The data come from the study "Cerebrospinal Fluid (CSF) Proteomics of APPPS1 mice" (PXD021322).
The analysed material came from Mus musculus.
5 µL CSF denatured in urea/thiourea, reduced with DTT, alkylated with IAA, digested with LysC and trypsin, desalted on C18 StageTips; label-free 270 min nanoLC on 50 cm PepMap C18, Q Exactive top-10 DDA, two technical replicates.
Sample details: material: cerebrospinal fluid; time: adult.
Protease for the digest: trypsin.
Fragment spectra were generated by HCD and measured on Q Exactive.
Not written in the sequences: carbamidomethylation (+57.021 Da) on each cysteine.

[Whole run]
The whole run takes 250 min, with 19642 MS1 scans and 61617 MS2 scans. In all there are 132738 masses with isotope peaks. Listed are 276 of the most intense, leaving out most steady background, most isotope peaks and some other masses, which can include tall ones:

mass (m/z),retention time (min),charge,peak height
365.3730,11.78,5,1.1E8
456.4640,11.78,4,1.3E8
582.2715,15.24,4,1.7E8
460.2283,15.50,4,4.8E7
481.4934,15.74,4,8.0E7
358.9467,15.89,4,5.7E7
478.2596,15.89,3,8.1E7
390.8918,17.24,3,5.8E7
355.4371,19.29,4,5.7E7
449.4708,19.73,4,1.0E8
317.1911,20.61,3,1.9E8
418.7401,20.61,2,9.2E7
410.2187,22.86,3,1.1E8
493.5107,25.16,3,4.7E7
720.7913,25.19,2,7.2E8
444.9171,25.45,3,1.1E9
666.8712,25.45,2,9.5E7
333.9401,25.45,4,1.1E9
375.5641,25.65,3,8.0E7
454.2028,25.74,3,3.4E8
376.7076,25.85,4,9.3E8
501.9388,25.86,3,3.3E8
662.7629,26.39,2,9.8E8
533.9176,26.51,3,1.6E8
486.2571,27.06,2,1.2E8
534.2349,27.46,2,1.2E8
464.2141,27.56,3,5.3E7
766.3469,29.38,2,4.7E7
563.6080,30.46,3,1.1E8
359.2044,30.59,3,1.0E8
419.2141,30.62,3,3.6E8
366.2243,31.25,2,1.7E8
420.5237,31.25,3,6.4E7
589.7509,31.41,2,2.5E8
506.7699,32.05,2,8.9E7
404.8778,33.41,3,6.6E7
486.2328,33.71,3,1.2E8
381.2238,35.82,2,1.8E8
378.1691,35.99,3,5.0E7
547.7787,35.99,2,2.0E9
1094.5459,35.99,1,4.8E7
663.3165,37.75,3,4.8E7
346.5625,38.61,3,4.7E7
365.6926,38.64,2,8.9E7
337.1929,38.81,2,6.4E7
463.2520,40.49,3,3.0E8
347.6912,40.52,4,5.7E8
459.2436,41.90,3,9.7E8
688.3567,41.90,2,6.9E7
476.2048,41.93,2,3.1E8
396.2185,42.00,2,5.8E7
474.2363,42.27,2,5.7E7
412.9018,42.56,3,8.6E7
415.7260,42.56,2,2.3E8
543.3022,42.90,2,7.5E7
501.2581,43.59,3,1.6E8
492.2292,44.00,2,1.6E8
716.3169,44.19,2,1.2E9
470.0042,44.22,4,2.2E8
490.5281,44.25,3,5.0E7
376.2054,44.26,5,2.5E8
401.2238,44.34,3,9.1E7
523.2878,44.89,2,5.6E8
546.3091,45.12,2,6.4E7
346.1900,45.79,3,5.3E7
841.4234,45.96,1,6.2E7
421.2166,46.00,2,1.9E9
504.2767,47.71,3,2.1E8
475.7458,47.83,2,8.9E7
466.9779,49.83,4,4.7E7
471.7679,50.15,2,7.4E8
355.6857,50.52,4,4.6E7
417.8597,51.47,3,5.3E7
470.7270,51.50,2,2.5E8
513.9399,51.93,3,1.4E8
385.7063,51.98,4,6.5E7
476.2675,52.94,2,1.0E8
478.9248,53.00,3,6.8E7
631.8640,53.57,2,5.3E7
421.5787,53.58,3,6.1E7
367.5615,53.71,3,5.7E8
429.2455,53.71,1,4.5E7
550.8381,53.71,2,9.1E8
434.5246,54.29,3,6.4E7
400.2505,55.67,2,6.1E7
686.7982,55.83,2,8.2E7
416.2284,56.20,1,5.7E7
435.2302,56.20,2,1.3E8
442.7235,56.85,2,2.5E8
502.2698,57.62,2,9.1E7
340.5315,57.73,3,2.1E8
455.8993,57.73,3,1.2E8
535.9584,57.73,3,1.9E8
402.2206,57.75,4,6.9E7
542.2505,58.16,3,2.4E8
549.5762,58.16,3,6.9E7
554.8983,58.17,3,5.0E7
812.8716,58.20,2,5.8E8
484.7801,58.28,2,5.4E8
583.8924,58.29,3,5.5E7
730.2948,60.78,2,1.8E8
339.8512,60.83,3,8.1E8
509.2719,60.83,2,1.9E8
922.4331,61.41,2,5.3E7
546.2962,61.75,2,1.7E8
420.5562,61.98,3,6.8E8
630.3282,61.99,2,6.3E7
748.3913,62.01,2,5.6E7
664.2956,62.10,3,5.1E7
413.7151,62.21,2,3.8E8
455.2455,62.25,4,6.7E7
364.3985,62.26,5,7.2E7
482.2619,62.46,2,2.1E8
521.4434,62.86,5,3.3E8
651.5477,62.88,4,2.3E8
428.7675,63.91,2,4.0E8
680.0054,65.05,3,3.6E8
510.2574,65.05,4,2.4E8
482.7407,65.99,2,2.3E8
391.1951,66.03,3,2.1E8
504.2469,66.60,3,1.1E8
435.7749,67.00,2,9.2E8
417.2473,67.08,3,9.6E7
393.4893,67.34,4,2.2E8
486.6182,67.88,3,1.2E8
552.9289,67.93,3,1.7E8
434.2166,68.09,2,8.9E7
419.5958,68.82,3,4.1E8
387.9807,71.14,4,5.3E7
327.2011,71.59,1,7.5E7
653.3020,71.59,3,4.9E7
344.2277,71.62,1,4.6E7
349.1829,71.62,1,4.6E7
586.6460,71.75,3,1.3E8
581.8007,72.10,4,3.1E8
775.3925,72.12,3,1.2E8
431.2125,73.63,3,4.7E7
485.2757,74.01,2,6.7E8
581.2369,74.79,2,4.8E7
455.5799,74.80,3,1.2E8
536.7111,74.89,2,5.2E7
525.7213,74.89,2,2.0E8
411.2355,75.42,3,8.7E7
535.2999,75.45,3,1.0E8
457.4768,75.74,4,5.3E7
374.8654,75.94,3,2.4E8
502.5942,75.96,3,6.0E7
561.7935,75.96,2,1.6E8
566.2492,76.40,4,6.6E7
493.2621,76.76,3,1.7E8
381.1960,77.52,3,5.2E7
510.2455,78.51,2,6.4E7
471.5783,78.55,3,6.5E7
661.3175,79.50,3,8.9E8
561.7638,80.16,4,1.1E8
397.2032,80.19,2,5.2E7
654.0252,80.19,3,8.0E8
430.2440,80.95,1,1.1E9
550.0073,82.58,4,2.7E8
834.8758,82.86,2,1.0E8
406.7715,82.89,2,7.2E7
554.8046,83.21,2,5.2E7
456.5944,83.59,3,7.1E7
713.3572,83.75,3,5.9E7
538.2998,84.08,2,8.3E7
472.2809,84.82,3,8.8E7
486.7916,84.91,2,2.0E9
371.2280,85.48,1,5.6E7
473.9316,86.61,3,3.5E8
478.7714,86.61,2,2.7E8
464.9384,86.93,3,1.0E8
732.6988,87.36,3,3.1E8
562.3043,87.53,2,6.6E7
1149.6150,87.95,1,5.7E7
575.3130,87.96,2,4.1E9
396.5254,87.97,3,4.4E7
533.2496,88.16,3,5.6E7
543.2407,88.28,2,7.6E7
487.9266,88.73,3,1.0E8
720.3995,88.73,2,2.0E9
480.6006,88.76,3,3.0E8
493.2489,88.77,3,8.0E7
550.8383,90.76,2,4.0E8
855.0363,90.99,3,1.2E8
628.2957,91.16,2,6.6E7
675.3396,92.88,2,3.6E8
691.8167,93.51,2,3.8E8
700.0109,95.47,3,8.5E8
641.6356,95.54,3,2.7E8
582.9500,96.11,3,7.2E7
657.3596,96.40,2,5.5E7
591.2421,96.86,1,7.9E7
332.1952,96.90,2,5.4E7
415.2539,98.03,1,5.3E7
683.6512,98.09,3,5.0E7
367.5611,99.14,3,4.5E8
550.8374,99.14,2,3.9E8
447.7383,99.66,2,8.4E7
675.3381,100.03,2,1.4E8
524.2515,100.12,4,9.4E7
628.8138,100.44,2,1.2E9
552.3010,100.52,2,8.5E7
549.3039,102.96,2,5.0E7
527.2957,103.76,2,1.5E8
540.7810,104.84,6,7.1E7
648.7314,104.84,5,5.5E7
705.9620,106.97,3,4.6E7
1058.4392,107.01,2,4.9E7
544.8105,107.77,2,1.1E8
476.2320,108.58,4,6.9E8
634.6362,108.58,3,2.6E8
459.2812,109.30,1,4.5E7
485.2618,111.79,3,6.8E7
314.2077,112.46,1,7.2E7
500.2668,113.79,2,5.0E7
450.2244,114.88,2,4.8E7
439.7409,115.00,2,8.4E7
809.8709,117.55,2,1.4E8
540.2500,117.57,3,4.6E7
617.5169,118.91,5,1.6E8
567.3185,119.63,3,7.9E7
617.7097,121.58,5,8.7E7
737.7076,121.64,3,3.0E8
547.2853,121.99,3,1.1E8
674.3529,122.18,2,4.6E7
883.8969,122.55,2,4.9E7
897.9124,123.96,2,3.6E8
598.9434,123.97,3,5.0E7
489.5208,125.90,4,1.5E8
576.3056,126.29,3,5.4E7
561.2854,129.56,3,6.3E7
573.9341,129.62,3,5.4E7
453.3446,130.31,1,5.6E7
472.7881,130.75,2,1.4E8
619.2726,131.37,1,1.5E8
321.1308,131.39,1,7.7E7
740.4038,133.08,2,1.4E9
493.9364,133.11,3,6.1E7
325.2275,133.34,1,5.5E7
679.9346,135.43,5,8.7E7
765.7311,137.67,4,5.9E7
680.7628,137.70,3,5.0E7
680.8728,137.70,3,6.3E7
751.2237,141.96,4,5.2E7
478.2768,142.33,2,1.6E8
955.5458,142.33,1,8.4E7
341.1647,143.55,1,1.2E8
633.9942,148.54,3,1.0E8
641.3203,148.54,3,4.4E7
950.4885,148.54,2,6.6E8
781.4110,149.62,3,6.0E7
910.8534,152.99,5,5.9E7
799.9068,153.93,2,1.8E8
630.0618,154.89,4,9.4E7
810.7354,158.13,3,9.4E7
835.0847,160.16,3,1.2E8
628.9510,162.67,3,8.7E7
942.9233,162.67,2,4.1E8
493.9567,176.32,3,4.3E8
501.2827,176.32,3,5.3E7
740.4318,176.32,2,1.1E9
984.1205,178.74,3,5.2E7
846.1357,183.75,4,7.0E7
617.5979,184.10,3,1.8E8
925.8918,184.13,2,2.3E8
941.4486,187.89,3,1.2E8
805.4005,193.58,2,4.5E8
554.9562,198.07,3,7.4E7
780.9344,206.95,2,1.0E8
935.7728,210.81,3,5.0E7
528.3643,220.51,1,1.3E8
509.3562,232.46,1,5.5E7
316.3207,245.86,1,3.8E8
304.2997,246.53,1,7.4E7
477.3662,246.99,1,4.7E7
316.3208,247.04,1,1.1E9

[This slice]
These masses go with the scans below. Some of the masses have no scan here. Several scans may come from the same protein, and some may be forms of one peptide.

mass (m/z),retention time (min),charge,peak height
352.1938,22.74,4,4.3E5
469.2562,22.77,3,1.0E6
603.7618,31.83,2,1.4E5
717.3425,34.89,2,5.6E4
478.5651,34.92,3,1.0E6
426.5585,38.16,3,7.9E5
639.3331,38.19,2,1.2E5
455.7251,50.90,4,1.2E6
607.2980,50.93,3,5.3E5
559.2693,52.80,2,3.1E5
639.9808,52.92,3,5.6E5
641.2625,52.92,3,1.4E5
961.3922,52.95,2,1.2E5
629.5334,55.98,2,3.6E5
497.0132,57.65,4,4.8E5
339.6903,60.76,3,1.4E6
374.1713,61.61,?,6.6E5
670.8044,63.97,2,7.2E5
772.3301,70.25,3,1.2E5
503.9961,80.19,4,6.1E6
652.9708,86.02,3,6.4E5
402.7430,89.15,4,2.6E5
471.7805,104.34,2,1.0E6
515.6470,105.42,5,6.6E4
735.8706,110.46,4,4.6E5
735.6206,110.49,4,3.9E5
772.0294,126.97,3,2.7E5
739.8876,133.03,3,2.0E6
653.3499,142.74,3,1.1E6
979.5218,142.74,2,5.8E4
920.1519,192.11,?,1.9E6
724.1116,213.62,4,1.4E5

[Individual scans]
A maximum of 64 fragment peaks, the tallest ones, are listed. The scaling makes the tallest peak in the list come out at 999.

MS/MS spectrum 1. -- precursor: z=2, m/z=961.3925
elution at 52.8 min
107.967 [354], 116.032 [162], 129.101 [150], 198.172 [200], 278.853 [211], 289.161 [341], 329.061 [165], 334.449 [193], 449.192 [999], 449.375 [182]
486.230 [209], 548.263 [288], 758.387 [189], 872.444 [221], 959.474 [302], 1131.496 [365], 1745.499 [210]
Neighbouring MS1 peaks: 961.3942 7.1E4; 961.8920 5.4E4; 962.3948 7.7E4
Peptide: EGNDSCQGDSGGPLVCGGR
Reliability: probable, 90%
Protein: Kallikrein i (Klni, A0A1R3UGK6)
Fragment matches: 289.161: y3+ | 449.192: y4+ | 548.263: y5+ | 758.387: y7+ | 872.444: y9+ | 959.474: y10+

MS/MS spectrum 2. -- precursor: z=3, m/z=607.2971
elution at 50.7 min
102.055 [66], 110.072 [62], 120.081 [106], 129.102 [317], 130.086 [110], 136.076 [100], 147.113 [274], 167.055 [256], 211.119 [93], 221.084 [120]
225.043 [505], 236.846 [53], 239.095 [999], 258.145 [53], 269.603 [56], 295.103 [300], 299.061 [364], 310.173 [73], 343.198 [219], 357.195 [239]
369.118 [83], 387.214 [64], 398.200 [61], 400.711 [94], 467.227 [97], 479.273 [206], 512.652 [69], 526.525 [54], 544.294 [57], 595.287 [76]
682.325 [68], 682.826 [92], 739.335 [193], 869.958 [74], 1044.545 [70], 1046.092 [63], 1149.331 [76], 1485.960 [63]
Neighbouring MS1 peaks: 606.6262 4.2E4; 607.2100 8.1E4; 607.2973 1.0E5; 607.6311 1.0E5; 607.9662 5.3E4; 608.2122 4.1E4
Peptide: ARPPGPHSSPSYEFYK
Reliability: probable, 90%
Protein: Ephrin-B3 (Efnb3, O35393)
Fragment matches: 102.055: imm. E | 110.072: imm. H | 120.081: imm. F | 129.102: y1-H2O+ | 130.086: y1-NH3+ | 136.076: imm. Y | 147.113: y1+ | 211.119: b2-NH3+ | 310.173: y2+ | 357.195: b7++ | 400.711: b8++ | 467.227: y7++ | 479.273: b5+ | 682.325: b13++ | 682.826: b13++ iso1 | 739.335: y13-H2O++

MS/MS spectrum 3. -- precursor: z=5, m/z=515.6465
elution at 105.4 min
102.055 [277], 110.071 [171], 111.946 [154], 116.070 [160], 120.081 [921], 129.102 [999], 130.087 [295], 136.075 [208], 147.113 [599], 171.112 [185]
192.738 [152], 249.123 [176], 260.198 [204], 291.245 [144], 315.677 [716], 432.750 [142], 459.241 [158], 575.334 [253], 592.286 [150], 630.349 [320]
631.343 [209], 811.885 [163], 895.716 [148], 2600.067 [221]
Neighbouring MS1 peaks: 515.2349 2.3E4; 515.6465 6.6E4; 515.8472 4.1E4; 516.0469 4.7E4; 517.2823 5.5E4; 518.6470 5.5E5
Peptide: no reliable match

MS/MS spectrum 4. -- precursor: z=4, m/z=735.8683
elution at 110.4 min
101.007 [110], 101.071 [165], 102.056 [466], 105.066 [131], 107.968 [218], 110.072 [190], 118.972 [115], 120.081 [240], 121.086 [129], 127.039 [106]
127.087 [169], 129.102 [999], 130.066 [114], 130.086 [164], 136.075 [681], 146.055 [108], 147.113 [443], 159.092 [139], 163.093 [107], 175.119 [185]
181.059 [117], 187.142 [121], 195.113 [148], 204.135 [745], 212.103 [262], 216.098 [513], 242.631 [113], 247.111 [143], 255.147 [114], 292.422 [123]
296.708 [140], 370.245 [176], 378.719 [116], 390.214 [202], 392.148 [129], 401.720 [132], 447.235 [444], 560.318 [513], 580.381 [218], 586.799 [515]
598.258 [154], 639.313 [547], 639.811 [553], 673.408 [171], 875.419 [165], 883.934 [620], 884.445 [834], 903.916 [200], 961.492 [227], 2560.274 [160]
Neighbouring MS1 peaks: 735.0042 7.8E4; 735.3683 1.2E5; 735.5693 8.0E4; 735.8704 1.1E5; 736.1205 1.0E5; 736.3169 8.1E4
Peptide: KIQPLPLKNDCSEENPNCQILGWGK at M+2
Reliability: uncertain, 45%
Not ruled out: KIQPLPLKN(deam)DCSEENPNCQILGWGK at M+1 (outside chance, 25%); KIQPLPLKNDCSEEN(deam)PNCQILGWGK at M+1 (outside chance, 20%)
The extra dalton could be deamidation or an isotope peak.
Protein: Kallikrein i (Klni, A0A1R3UGK6)
Fragment matches, assuming the first: 101.071: imm. Q | 102.056: imm. E | 129.102: y1-H2O+ | 130.086: y1-NH3+ | 147.113: y1+ | 159.092: imm. W | 204.135: y2+ | 370.245: b3+ | 390.214: y3+ | 447.235: y4+ | 560.318: y5+ | 580.381: b5+ | 586.799: y10++ | 673.408: y6+ | 875.419: b15-NH3++ | 883.934: b15++ | 961.492: y8+

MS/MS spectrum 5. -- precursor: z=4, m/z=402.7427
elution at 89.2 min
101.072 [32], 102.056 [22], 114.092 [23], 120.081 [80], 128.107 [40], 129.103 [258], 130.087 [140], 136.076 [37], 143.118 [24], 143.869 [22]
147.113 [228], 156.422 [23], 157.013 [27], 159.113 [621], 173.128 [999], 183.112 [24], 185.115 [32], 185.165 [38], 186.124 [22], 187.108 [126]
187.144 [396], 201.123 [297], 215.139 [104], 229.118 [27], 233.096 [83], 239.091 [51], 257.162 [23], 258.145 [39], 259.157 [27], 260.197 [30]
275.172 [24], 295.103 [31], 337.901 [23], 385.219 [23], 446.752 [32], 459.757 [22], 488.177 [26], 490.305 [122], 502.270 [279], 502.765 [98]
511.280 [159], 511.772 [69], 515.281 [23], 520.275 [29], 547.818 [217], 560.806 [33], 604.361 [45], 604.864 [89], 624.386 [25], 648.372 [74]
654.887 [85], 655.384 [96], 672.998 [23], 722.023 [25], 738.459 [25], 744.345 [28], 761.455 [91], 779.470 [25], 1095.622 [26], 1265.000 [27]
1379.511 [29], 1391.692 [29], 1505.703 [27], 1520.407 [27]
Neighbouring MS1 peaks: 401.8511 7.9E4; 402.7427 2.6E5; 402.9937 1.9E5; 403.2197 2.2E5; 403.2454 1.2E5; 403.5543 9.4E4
Peptide: SLVTLDGGKLIHVQK
Reliability: secure, 99%
Protein: Fatty acid-binding protein, heart (Fabp3, P11404)
Fragment matches: 101.072: imm. Q | 129.103: y1-H2O+ | 130.087: y1-NH3+ | 147.113: y1+ | 173.128: a2+ | 183.112: b2-H2O+ | 201.123: b2+ | 257.162: y2-H2O+ | 258.145: y2-NH3+ | 275.172: y2+ | 490.305: y9++ | 547.818: y10++ | 604.361: y11++ | 624.386: y5+ | 654.887: y12++ | 655.384: y12++ iso1

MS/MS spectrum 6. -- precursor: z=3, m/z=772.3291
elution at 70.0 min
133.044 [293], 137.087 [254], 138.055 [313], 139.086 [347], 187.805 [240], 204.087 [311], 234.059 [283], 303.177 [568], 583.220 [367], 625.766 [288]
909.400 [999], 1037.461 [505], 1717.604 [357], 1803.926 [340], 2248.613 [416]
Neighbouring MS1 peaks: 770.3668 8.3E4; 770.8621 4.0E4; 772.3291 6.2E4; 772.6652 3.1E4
Peptide: CPPGAHACGPCLQSFQEDQR
Reliability: uncertain, 60%
Not ruled out: anything else (uncertain, 40%)
Protein: Neural proliferation differentiation and control protein 1 (Npdc1, Q64322), if the peptide is right
Fragment matches: 133.044: a1+ | 303.177: y2+ | 583.220: b11++ | 909.400: y7+ | 1037.461: y8+

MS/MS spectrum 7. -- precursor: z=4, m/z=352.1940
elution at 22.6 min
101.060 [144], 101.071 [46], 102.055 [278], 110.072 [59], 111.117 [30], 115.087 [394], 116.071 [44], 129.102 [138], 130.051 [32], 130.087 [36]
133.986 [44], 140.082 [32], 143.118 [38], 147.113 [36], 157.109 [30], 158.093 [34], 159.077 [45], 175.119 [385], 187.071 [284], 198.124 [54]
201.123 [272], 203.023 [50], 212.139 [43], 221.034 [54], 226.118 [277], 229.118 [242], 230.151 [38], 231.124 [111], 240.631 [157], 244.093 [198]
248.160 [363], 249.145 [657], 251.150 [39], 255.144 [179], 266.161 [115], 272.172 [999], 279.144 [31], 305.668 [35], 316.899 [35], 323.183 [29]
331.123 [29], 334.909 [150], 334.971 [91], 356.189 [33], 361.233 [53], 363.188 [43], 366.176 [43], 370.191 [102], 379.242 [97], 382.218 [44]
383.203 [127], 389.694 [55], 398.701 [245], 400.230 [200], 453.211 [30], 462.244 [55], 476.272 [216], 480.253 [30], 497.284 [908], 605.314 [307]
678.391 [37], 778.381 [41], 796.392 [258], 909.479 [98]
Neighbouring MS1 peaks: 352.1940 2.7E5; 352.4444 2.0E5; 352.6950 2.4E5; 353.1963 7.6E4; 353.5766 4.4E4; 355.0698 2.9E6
Peptide: KHLSSGEGLPQPR
Reliability: secure, 99%
Protein: Neural proliferation differentiation and control protein 1 (Npdc1, Q64322)
Fragment matches: 101.071: imm. Q | 102.055: imm. E | 110.072: imm. H | 157.109: y1-H2O+ | 158.093: y1-NH3+ | 159.077: internal GE-CO | 175.119: y1+ | 187.071: internal GE | 198.124: internal PQ-CO | 201.123: internal LS | 226.118: internal PQ | 240.631: y4-NH3++ | 244.093: internal GEG | 249.145: y4++ | 251.150: internal HL | 255.144: y2-NH3+ | 266.161: b2+ | 272.172: y2+ | 305.668: b6++ | 331.123: internal SGEG | 361.233: b3-H2O+ | 370.191: b7++ | 379.242: b3+ | 382.218: y3-H2O+ | 383.203: y3-NH3+ | 389.694: b8-H2O++ | 398.701: b8++ | 400.230: y3+ | 480.253: y4-NH3+ | 497.284: y4+ | 778.381: b8-H2O+ | 796.392: b8+ | 909.479: b9+

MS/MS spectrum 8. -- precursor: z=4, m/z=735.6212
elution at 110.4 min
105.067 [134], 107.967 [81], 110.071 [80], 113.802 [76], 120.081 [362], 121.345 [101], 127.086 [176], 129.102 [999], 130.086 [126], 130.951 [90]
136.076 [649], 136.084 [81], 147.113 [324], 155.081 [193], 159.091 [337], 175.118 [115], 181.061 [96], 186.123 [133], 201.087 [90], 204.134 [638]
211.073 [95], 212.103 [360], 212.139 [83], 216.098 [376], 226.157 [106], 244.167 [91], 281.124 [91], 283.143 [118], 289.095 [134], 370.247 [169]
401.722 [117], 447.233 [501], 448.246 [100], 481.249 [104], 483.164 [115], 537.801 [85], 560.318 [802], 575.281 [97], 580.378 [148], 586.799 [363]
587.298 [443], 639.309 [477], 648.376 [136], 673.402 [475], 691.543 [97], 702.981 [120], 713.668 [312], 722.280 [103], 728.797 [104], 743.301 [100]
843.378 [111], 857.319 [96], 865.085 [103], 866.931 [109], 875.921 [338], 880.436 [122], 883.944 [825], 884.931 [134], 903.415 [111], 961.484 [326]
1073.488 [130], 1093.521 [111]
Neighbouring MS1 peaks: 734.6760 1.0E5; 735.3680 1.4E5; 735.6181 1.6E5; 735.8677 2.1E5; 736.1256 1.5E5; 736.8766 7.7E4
Peptide: KIQPLPLKNDCSEENPNCQILGWGK at M+1
Reliability: probable, 90%
Protein: Kallikrein i (Klni, A0A1R3UGK6)
Fragment matches: 129.102: y1-H2O+ | 130.086: y1-NH3+ | 147.113: y1+ | 159.091: imm. W | 186.123: y2-H2O+ | 204.134: y2+ | 370.247: b3+ | 447.233: y4+ | 481.249: y8++ | 560.318: y5+ | 580.378: b5+ | 586.799: y10++ | 587.298: y10++ iso1 | 673.402: y6+ | 883.944: b15++ | 961.484: y8+

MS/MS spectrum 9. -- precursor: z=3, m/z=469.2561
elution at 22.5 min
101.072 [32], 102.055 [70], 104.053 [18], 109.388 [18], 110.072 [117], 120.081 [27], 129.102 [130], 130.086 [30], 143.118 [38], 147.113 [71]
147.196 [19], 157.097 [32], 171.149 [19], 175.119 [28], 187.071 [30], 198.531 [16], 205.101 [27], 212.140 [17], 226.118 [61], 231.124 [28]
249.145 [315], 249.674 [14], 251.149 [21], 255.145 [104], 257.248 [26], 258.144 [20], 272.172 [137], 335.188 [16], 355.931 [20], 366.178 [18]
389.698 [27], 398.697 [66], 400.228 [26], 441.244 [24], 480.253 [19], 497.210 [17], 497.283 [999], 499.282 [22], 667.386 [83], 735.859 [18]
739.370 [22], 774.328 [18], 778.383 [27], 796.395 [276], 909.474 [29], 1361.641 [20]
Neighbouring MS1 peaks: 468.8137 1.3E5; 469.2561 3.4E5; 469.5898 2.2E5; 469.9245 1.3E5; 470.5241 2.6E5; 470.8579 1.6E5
The same neutral mass as scan 7, in a different charge state and at about the same time. Recurring here: scan 7's b8+, b8++, b9+, y1+, y2+, y3+, y4+ and y4++.
Peptide: KHLSSGEGLPQPR
Reliability: secure, 99%
Protein: Neural proliferation differentiation and control protein 1 (Npdc1, Q64322)
Fragment matches: 101.072: imm. Q | 102.055: imm. E | 110.072: imm. H | 175.119: y1+ | 187.071: internal GE | 226.118: internal PQ | 249.145: y4++ | 251.149: internal HL | 255.145: y2-NH3+ | 272.172: y2+ | 389.698: b8-H2O++ | 398.697: b8++ | 400.228: y3+ | 480.253: y4-NH3+ | 497.283: y4+ | 667.386: y6+ | 739.370: b7+ | 778.383: b8-H2O+ | 796.395: b8+ | 909.474: b9+

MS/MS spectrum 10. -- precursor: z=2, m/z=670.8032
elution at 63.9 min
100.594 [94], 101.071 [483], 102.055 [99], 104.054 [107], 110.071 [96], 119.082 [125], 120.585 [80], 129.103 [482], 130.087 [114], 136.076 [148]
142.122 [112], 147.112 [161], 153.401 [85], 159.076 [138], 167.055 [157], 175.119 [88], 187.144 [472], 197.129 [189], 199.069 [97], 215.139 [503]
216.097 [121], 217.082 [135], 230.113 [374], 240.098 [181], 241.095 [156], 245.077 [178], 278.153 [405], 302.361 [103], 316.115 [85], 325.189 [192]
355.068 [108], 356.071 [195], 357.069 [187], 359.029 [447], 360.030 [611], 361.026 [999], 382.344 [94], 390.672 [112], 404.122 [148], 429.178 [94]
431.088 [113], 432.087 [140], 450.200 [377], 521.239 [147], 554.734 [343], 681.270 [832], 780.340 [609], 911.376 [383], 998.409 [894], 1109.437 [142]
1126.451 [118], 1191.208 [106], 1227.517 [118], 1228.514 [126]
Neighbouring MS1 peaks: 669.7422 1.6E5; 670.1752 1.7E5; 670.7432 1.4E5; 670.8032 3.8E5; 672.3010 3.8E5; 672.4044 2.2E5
Peptide: ITQSMVCAGDMK
Reliability: secure, 99%
Protein: Kallikrein i (Klni, A0A1R3UGK6)
Fragment matches: 101.071: imm. Q | 104.054: imm. M | 129.103: y1-H2O+ | 130.087: y1-NH3+ | 147.112: y1+ | 187.144: a2+ | 197.129: b2-H2O+ | 215.139: b2+ | 216.097: internal QS | 230.113: internal TQ | 278.153: y2+ | 325.189: b3-H2O+ | 390.672: y7++ | 404.122: internal CAGD | 450.200: y4+ | 521.239: y5+ | 554.734: y10-H2O++ | 681.270: y6+ | 780.340: y7+ | 911.376: y8+ | 998.409: y9+ | 1109.437: y10-NH3+ | 1227.517: y11+ | 1228.514: y11+ iso1

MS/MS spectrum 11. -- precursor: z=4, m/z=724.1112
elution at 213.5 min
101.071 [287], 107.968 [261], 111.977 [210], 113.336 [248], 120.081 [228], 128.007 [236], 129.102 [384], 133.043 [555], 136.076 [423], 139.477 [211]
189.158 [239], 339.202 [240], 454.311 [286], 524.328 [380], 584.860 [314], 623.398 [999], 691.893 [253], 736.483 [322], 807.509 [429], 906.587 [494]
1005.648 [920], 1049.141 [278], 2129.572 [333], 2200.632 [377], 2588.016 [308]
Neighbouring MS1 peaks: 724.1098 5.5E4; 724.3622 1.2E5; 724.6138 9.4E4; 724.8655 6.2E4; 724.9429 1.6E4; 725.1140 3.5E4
Peptide: SSCDVTDKWLEGMESYVVAIVIVHR
Reliability: probable, 90%
Protein: Interferon alpha/beta receptor 2 (Ifnar2, O35664)
Fragment matches: 133.043: imm. C(cam) | 136.076: imm. Y | 524.328: y4+ | 584.860: y10++ | 623.398: y5+ | 736.483: y6+ | 807.509: y7+ | 906.587: y8+ | 1005.648: y9+

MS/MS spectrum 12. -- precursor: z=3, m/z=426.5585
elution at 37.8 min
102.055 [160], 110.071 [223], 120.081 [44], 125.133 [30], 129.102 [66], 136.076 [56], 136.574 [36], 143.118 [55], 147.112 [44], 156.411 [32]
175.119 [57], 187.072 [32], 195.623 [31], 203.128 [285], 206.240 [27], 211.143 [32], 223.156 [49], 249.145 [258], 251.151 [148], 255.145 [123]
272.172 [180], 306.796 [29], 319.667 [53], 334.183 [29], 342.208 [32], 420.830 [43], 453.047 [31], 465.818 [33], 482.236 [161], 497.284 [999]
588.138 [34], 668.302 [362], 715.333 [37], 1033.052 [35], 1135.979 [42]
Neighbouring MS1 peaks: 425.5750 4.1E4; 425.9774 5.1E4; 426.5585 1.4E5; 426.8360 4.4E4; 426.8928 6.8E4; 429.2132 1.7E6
Against scan 9, this peptide measures about 128.09 Da lighter. The peaks in common include that scan's y1+, y2+, y4+ and y4++. Moved by the same mass: scan 9's b8+ to 668.302 (b7+ here).
Peptide: HLSSGEGLPQPR
Reliability: secure, 99%
Protein: Neural proliferation differentiation and control protein 1 (Npdc1, Q64322)
Fragment matches: 102.055: imm. E | 110.071: imm. H | 175.119: y1+ | 187.072: internal GE | 211.143: internal LP | 223.156: a2+ | 249.145: y4++ | 251.151: b2+ | 255.145: y2-NH3+ | 272.172: y2+ | 482.236: b5+ | 497.284: y4+ | 668.302: b7+

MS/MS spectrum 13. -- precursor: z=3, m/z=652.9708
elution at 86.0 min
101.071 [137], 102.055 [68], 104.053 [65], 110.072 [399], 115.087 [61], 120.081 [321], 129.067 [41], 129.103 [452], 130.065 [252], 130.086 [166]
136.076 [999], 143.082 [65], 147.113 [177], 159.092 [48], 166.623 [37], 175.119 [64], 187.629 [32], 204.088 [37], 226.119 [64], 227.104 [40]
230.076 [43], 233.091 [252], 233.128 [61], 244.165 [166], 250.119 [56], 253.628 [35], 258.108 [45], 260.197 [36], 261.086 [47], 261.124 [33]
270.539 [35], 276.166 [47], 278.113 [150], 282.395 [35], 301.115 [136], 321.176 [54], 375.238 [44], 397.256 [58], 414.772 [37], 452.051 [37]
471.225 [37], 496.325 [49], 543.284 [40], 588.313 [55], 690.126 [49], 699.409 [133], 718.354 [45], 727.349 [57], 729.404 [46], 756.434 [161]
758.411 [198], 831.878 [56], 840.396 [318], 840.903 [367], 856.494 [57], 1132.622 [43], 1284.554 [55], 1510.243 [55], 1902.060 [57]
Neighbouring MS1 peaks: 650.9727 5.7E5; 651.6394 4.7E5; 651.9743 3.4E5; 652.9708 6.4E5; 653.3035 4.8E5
Peptide: YNPETHDNDIMMVHLK
Reliability: probable, 90%
Protein: Kallikrein i (Klni, A0A1R3UGK6)
Fragment matches: 102.055: imm. E | 104.053: imm. M | 110.072: imm. H | 129.103: y1-H2O+ | 130.086: y1-NH3+ | 136.076: imm. Y | 147.113: y1+ | 227.104: internal PE | 230.076: internal DN | 250.119: a2+ | 260.197: y2+ | 261.086: b2-NH3+ | 278.113: b2+ | 397.256: y3+ | 496.325: y4+ | 718.354: y12-H2O++ | 727.349: y12++ | 758.411: y6+ | 831.878: y14-NH3++ | 840.396: y14++ | 840.903: y14++ iso1

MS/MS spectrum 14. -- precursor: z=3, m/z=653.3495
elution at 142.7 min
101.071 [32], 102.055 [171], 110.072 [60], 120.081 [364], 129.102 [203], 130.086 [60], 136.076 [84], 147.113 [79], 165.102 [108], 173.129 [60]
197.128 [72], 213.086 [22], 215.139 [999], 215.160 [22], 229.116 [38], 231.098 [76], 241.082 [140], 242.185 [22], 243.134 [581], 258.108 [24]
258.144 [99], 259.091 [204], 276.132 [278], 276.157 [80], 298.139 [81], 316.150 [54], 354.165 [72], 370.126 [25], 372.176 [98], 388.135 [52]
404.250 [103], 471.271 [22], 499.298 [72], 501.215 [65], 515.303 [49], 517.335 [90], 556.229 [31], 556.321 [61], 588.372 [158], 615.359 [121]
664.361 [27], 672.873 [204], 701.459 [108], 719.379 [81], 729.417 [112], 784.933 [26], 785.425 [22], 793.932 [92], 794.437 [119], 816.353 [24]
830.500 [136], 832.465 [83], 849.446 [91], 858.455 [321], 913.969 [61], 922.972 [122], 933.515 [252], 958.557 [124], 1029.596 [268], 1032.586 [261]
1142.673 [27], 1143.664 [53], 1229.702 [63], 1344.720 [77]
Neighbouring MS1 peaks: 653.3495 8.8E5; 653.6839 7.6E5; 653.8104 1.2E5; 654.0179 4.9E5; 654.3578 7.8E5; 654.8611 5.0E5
Peptide: LEEEIDSLAQELALKEK
Reliability: secure, 99%
Protein: Neural proliferation differentiation and control protein 1 (Npdc1, Q64322)
Fragment matches: 101.071: imm. Q | 102.055: imm. E | 129.102: y1-H2O+ | 130.086: y1-NH3+ | 147.113: y1+ | 215.139: a2+ | 231.098: internal EE-CO | 241.082: internal EE-H2O | 242.185: internal LK | 243.134: b2+ | 258.108: internal QE | 258.144: y2-H2O+ | 259.091: internal EE | 276.157: y2+ | 298.139: internal IDS-H2O | 316.150: internal IDS | 354.165: b3-H2O+ | 370.126: internal EEE-H2O | 372.176: b3+ | 388.135: internal EEE | 404.250: y3+ | 471.271: y8-NH3++ | 501.215: b4+ | 515.303: y9++ | 517.335: y4+ | 588.372: y5+ | 615.359: y11++ | 664.361: y12-NH3++ | 672.873: y12++ | 701.459: y6+ | 729.417: y13++ | 784.933: y14-H2O++ | 785.425: y14-NH3++ | 793.932: y14++ | 794.437: y14++ iso1 | 816.353: b7+ | 830.500: y7+ | 849.446: y15-H2O++ | 858.455: y15++ | 913.969: y16-H2O++ | 922.972: y16++ | 958.557: y8+ | 1029.596: y9+ | 1142.673: y10+ | 1229.702: y11+ | 1344.720: y12+

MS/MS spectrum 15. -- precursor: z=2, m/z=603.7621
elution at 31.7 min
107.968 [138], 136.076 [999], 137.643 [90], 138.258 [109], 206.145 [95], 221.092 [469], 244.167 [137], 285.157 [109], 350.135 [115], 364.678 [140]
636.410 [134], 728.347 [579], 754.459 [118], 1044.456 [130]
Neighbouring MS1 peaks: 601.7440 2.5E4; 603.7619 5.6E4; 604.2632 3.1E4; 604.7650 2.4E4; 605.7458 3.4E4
Peptide: YGEEPEEEPK
Reliability: probable, 90%
Protein: Adhesion G protein-coupled receptor B2 (Adgrb2, Q8CGM1)
Fragment matches: 136.076: imm. Y | 221.092: b2+ | 244.167: y2+ | 350.135: b3+ | 364.678: y6++ | 728.347: y6+

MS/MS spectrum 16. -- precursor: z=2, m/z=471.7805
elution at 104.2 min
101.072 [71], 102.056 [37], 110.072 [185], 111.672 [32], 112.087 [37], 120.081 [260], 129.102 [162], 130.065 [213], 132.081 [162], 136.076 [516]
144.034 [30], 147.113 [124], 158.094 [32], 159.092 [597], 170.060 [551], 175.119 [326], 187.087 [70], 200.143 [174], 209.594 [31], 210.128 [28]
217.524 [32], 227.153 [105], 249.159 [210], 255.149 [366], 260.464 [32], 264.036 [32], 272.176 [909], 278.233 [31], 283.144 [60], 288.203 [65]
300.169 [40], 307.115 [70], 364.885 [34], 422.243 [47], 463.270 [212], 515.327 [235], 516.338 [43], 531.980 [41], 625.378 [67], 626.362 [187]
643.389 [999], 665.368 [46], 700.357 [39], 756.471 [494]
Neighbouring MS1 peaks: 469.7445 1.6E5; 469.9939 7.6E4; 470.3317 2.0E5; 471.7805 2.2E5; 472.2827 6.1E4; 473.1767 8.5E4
Peptide: WIQNILR
Reliability: secure, 98%
Protein: Kallikrein i (Klni, A0A1R3UGK6)
Fragment matches: 101.072: imm. Q | 112.087: imm. R-NH3 | 158.094: y1-NH3+ | 159.092: imm. W | 175.119: y1+ | 272.176: a2+ | 288.203: y2+ | 300.169: b2+ | 463.270: precursor-NH3++ | 515.327: y4+ | 626.362: y5-NH3+ | 643.389: y5+ | 756.471: y6+

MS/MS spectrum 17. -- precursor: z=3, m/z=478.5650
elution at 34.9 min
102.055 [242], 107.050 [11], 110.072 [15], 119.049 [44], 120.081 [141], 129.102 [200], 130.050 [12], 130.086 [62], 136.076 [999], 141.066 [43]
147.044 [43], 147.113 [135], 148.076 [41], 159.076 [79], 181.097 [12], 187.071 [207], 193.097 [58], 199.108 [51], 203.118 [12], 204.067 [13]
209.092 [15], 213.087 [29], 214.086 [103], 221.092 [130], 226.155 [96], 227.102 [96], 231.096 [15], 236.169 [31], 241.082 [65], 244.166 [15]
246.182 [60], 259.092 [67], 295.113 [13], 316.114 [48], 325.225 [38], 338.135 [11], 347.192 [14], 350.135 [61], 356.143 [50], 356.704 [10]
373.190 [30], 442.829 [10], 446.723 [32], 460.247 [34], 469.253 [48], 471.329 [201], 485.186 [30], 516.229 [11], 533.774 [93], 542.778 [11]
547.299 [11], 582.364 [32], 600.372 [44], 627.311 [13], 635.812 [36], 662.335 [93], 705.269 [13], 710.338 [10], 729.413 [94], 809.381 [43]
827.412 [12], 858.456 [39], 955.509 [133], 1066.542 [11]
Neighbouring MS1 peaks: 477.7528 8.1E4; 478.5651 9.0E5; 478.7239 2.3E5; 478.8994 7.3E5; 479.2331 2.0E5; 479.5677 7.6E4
Relative to scan 15, the neutral mass is about 227.16 Da heavier. The peaks in common include that scan's b2+ and b3+. Moved by the same mass: scan 15's y2+ to 471.329 (y4+ here), y6+ to 955.509 (y8+ here).
Peptide: YGEEPEEEPKVK
Reliability: secure, 99%
Protein: Adhesion G protein-coupled receptor B2 (Adgrb2, Q8CGM1)
Fragment matches: 102.055: imm. E | 129.102: y1-H2O+ | 130.086: y1-NH3+ | 136.076: imm. Y | 147.113: y1+ | 159.076: internal GE-CO | 187.071: internal GE | 193.097: a2+ | 199.108: internal EP-CO | 209.092: internal EP-H2O | 221.092: b2+ | 226.155: internal PK | 227.102: internal EP | 231.096: internal EE-CO | 236.169: y4++ | 241.082: internal EE-H2O | 246.182: y2+ | 259.092: internal EE | 316.114: internal GEE | 325.225: internal PKV | 338.135: internal EEP-H2O | 350.135: b3+ | 356.143: internal EEP | 469.253: y8-H2O++ | 471.329: y4+ | 485.186: internal EEPE | 533.774: y9-H2O++ | 542.778: y9++ | 582.364: y5-H2O+ | 600.372: y5+ | 635.812: y11++ | 705.269: b6+ | 710.338: internal PEEEPK | 729.413: y6+ | 858.456: y7+ | 955.509: y8+ | 1066.542: y9-H2O+

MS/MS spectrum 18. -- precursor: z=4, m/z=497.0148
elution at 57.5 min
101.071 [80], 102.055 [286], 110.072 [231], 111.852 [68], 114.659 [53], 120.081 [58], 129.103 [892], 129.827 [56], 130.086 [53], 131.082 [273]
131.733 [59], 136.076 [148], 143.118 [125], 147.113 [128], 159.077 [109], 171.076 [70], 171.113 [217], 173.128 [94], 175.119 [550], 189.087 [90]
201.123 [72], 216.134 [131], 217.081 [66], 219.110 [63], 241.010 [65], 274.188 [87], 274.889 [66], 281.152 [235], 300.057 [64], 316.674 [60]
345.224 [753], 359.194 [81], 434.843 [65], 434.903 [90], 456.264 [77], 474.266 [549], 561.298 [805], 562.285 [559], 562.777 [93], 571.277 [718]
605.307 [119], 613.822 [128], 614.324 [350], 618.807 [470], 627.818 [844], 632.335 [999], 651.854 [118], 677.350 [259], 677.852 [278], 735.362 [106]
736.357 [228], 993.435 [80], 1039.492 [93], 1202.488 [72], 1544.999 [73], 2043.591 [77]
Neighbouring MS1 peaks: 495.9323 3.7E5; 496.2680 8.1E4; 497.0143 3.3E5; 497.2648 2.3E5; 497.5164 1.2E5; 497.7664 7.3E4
Peptide: SKSKDHEELSLVASEAVR
Reliability: secure, 99%
Protein: Carboxypeptidase B2 (Cpb2, Q9JHH6)
Fragment matches: 102.055: imm. E | 110.072: imm. H | 131.082: internal AS-CO | 143.118: internal VA-CO | 159.077: internal AS | 171.113: internal VA | 173.128: internal LS-CO | 175.119: y1+ | 189.087: internal SE-CO | 201.123: internal LS | 216.134: b2+ | 217.081: internal SE | 274.188: y2+ | 281.152: y5++ | 316.674: y6++ | 345.224: y3+ | 474.266: y4+ | 561.298: y5+ | 571.277: b10++ | 614.324: y6-H2O+ | 618.807: b11-H2O++ | 627.818: b11++ | 632.335: y6+ | 651.854: y12++ | 677.350: b12++ | 677.852: b12++ iso1

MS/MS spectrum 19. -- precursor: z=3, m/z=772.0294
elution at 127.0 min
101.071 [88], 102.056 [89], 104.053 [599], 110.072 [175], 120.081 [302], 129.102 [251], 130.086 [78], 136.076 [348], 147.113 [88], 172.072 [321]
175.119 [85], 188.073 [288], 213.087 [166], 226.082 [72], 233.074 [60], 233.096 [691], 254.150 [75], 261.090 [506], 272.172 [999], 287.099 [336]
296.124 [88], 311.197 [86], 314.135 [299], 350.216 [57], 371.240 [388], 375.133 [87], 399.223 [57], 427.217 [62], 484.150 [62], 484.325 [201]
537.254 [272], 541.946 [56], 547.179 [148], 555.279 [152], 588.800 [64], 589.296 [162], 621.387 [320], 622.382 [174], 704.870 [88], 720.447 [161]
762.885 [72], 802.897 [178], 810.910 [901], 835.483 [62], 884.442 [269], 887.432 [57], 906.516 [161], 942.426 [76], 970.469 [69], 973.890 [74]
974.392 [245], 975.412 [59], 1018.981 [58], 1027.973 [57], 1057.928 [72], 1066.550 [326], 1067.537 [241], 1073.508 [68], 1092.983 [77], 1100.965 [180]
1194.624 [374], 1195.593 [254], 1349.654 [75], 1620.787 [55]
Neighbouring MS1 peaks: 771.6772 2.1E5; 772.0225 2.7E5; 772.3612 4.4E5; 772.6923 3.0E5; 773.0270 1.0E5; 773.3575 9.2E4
Peptide: MENGDFPDTIQCADVHLVPR
Reliability: probable, 90%
Protein: Kallikrein i (Klni, A0A1R3UGK6)
Fragment matches: 101.071: imm. Q | 102.056: imm. E | 104.053: imm. M | 110.072: imm. H | 120.081: imm. F | 172.072: internal NG | 175.119: y1+ | 213.087: internal PD | 233.096: a2+ | 261.090: b2+ | 272.172: y2+ | 287.099: internal NGD | 296.124: internal PDT-H2O | 311.197: y5++ | 314.135: internal PDT | 350.216: internal VHL | 371.240: y3+ | 375.133: b3+ | 427.217: internal PDTI | 484.325: y4+ | 547.179: b5+ | 555.279: internal PDTIQ | 588.800: y10-H2O++ | 589.296: y10-NH3++ | 621.387: y5+ | 704.870: y12++ | 720.447: y6+ | 810.910: y14++ | 835.483: y7+ | 884.442: y15++ | 906.516: y8+ | 970.469: y17++ | 1018.981: y18-NH3++ | 1066.550: y9+

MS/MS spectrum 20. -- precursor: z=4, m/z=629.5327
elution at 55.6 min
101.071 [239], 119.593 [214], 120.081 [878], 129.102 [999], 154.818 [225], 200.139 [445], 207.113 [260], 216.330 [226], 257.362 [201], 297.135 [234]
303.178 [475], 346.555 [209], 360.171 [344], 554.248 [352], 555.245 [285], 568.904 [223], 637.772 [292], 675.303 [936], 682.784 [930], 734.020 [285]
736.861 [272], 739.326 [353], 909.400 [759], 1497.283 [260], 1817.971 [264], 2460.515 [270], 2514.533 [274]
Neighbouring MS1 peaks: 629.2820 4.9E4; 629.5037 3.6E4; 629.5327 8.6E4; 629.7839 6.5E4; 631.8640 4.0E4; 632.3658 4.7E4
Peptide: AKCPPGAHACGPCLQSFQEDQR at M+1
Reliability: probable, 90%
Protein: Neural proliferation differentiation and control protein 1 (Npdc1, Q64322)
Fragment matches: 101.071: imm. Q | 120.081: imm. F | 200.139: b2+ | 303.178: y2+ | 360.171: b3+ | 554.248: b11++ | 675.303: y5+ | 682.784: b13++ | 739.326: b14++ | 909.400: y7+

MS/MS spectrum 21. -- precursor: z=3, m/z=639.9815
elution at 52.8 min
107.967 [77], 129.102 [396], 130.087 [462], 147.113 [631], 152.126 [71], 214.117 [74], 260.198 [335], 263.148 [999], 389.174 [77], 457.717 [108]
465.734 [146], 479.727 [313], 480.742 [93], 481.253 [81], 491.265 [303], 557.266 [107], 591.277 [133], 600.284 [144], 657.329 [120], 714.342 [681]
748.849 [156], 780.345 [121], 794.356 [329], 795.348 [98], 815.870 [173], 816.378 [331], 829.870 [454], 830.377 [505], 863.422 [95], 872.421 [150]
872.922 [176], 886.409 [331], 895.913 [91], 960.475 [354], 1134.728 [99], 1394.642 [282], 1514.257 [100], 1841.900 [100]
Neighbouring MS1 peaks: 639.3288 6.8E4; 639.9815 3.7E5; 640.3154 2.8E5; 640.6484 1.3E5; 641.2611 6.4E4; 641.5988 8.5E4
Peptide: RRPDATTCPGSLDCALK
Reliability: secure, 99%
Protein: Neural proliferation differentiation and control protein 1 (Npdc1, Q64322)
Fragment matches: 129.102: y1-H2O+ | 130.087: y1-NH3+ | 147.113: y1+ | 260.198: y2+ | 263.148: b4++ | 479.727: b8++ | 480.742: y9++ | 491.265: y4+ | 591.277: b11-H2O++ | 600.284: b11++ | 714.342: b13++ | 794.356: b14++ | 829.870: b15++ | 830.377: b15++ iso1 | 863.422: y8+ | 872.421: y16-H2O++ | 872.922: y16-H2O++ iso1 | 886.409: b16++ | 960.475: y9+

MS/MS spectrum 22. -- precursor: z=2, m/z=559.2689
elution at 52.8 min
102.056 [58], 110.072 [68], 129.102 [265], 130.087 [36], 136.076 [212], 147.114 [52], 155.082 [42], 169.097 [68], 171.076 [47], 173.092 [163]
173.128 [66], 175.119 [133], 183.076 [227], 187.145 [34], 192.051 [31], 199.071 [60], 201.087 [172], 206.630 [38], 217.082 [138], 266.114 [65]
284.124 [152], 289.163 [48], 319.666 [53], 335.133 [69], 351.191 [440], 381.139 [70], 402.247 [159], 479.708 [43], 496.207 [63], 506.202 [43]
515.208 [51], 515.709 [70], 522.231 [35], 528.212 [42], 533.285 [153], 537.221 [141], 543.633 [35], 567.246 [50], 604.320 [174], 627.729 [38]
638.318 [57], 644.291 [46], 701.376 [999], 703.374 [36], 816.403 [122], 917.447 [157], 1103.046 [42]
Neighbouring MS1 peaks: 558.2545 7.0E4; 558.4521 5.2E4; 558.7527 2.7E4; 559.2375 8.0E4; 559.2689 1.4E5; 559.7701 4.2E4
Peptide: EATDPAMLNR
Reliability: secure, 99%
Protein: Sushi, nidogen and EGF-like domain-containing protein 1 (Sned1, Q70E20)
Fragment matches: 102.056: a1+ | 169.097: internal PA | 173.092: a2+ | 175.119: y1+ | 183.076: b2-H2O+ | 199.071: internal TD-H2O | 201.087: b2+ | 217.082: internal TD | 284.124: b3-H2O+ | 289.163: y2+ | 351.191: y6++ | 402.247: y3+ | 496.207: b5-H2O+ | 533.285: y4+ | 567.246: b6-H2O+ | 604.320: y5+ | 701.376: y6+ | 816.403: y7+ | 917.447: y8+

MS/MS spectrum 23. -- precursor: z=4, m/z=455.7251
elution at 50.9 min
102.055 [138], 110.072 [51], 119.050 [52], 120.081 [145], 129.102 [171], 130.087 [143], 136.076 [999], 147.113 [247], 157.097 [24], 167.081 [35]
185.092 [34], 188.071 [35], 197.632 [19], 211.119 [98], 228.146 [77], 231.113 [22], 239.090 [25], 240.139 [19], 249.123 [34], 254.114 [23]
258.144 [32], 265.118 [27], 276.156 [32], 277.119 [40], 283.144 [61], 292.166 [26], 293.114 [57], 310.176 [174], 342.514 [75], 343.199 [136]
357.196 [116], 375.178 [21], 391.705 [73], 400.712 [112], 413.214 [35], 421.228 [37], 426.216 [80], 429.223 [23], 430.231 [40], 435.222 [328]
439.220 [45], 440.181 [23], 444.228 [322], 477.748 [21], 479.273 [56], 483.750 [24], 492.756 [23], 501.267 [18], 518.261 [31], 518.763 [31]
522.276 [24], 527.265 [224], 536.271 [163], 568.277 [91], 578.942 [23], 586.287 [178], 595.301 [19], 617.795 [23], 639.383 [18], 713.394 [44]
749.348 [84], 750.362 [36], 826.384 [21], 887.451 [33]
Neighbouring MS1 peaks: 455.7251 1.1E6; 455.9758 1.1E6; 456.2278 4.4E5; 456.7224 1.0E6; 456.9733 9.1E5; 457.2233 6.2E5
Same neutral mass as scan 2, in a different charge state and at about the same time. The peaks in common include that scan's b5+, b7++, b8++, y1+ and y2+.
Peptide: ARPPGPHSSPSYEFYK
Reliability: secure, 99%
Protein: Ephrin-B3 (Efnb3, O35393)
Fragment matches: 102.055: imm. E | 110.072: imm. H | 120.081: imm. F | 129.102: y1-H2O+ | 130.087: y1-NH3+ | 136.076: imm. Y | 147.113: y1+ | 157.097: internal SP-CO | 167.081: internal SP-H2O | 185.092: internal SP | 211.119: b2-NH3+ | 228.146: b2+ | 240.139: b5++ | 249.123: internal EF-CO | 265.118: internal YE-CO | 277.119: internal EF | 292.166: y2-H2O+ | 293.114: internal YE | 310.176: y2+ | 357.196: b7++ | 375.178: y5++ | 391.705: b8-H2O++ | 400.712: b8++ | 435.222: b9-H2O++ | 440.181: internal YEF | 444.228: b9++ | 479.273: b5+ | 483.750: b10-H2O++ | 492.756: b10++ | 527.265: b11-H2O++ | 536.271: b11++ | 568.277: y4-H2O+ | 586.287: y4+ | 749.348: y5+ | 887.451: b9+

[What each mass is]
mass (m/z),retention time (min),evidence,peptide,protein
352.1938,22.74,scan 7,KHLSSGEGLPQPR,Npdc1
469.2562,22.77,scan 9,KHLSSGEGLPQPR,Npdc1
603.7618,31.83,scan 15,YGEEPEEEPK,Adgrb2
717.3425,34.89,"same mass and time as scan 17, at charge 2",YGEEPEEEPKVK,Adgrb2
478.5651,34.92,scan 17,YGEEPEEEPKVK,Adgrb2
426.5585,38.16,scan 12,HLSSGEGLPQPR,Npdc1
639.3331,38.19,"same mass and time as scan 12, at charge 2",HLSSGEGLPQPR,Npdc1
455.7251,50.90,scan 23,ARPPGPHSSPSYEFYK,Efnb3
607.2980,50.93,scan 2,ARPPGPHSSPSYEFYK,Efnb3
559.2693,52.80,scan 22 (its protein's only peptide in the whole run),EATDPAMLNR,Sned1 (rests on one peptide)
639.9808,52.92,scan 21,RRPDATTCPGSLDCALK,Npdc1
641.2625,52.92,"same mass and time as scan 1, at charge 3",EGNDSCQGDSGGPLVCGGR,Klni
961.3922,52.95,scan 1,EGNDSCQGDSGGPLVCGGR,Klni
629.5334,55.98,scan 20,AKCPPGAHACGPCLQSFQEDQR at M+1,Npdc1
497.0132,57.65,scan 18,SKSKDHEELSLVASEAVR,Cpb2
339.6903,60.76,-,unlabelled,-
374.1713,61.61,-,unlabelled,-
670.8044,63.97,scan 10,ITQSMVCAGDMK,Klni
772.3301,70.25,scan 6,CPPGAHACGPCLQSFQEDQR (uncertain),"Npdc1, if the peptide is right"
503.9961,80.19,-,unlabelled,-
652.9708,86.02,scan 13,YNPETHDNDIMMVHLK,Klni
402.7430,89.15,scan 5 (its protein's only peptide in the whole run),SLVTLDGGKLIHVQK,Fabp3 (rests on one peptide)
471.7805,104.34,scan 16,WIQNILR,Klni
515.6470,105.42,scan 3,unlabelled,-
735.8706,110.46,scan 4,KIQPLPLKNDCSEENPNCQILGWGK at M+2 (uncertain),Klni
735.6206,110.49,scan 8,KIQPLPLKNDCSEENPNCQILGWGK at M+1,Klni
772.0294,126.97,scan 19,MENGDFPDTIQCADVHLVPR,Klni
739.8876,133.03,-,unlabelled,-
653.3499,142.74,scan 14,LEEEIDSLAQELALKEK,Npdc1
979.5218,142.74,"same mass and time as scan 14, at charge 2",LEEEIDSLAQELALKEK,Npdc1
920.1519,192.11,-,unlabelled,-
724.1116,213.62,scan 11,SSCDVTDKWLEGMESYVVAIVIVHR,Ifnar2

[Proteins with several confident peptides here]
- Scans 1, 4, 8, 10, 13, 16 and 19: 6 peptides of Kallikrein i (Klni, A0A1R3UGK6). These scans cover residues 114-129, 137-181, 192-222 and 252-258 of its 262 residues.
- Scans 7, 9, 12, 14, 20 and 21: 5 peptides of Neural proliferation differentiation and control protein 1 (Npdc1, Q64322). These scans cover residues 35-51, 54-75 and 82-111 of its 332 residues. Scan 6 may belong here too.
- Scans 15 and 17: 2 peptides of Adhesion G protein-coupled receptor B2 (Adgrb2, Q8CGM1). These scans cover residues 270-281 of its 1561 residues.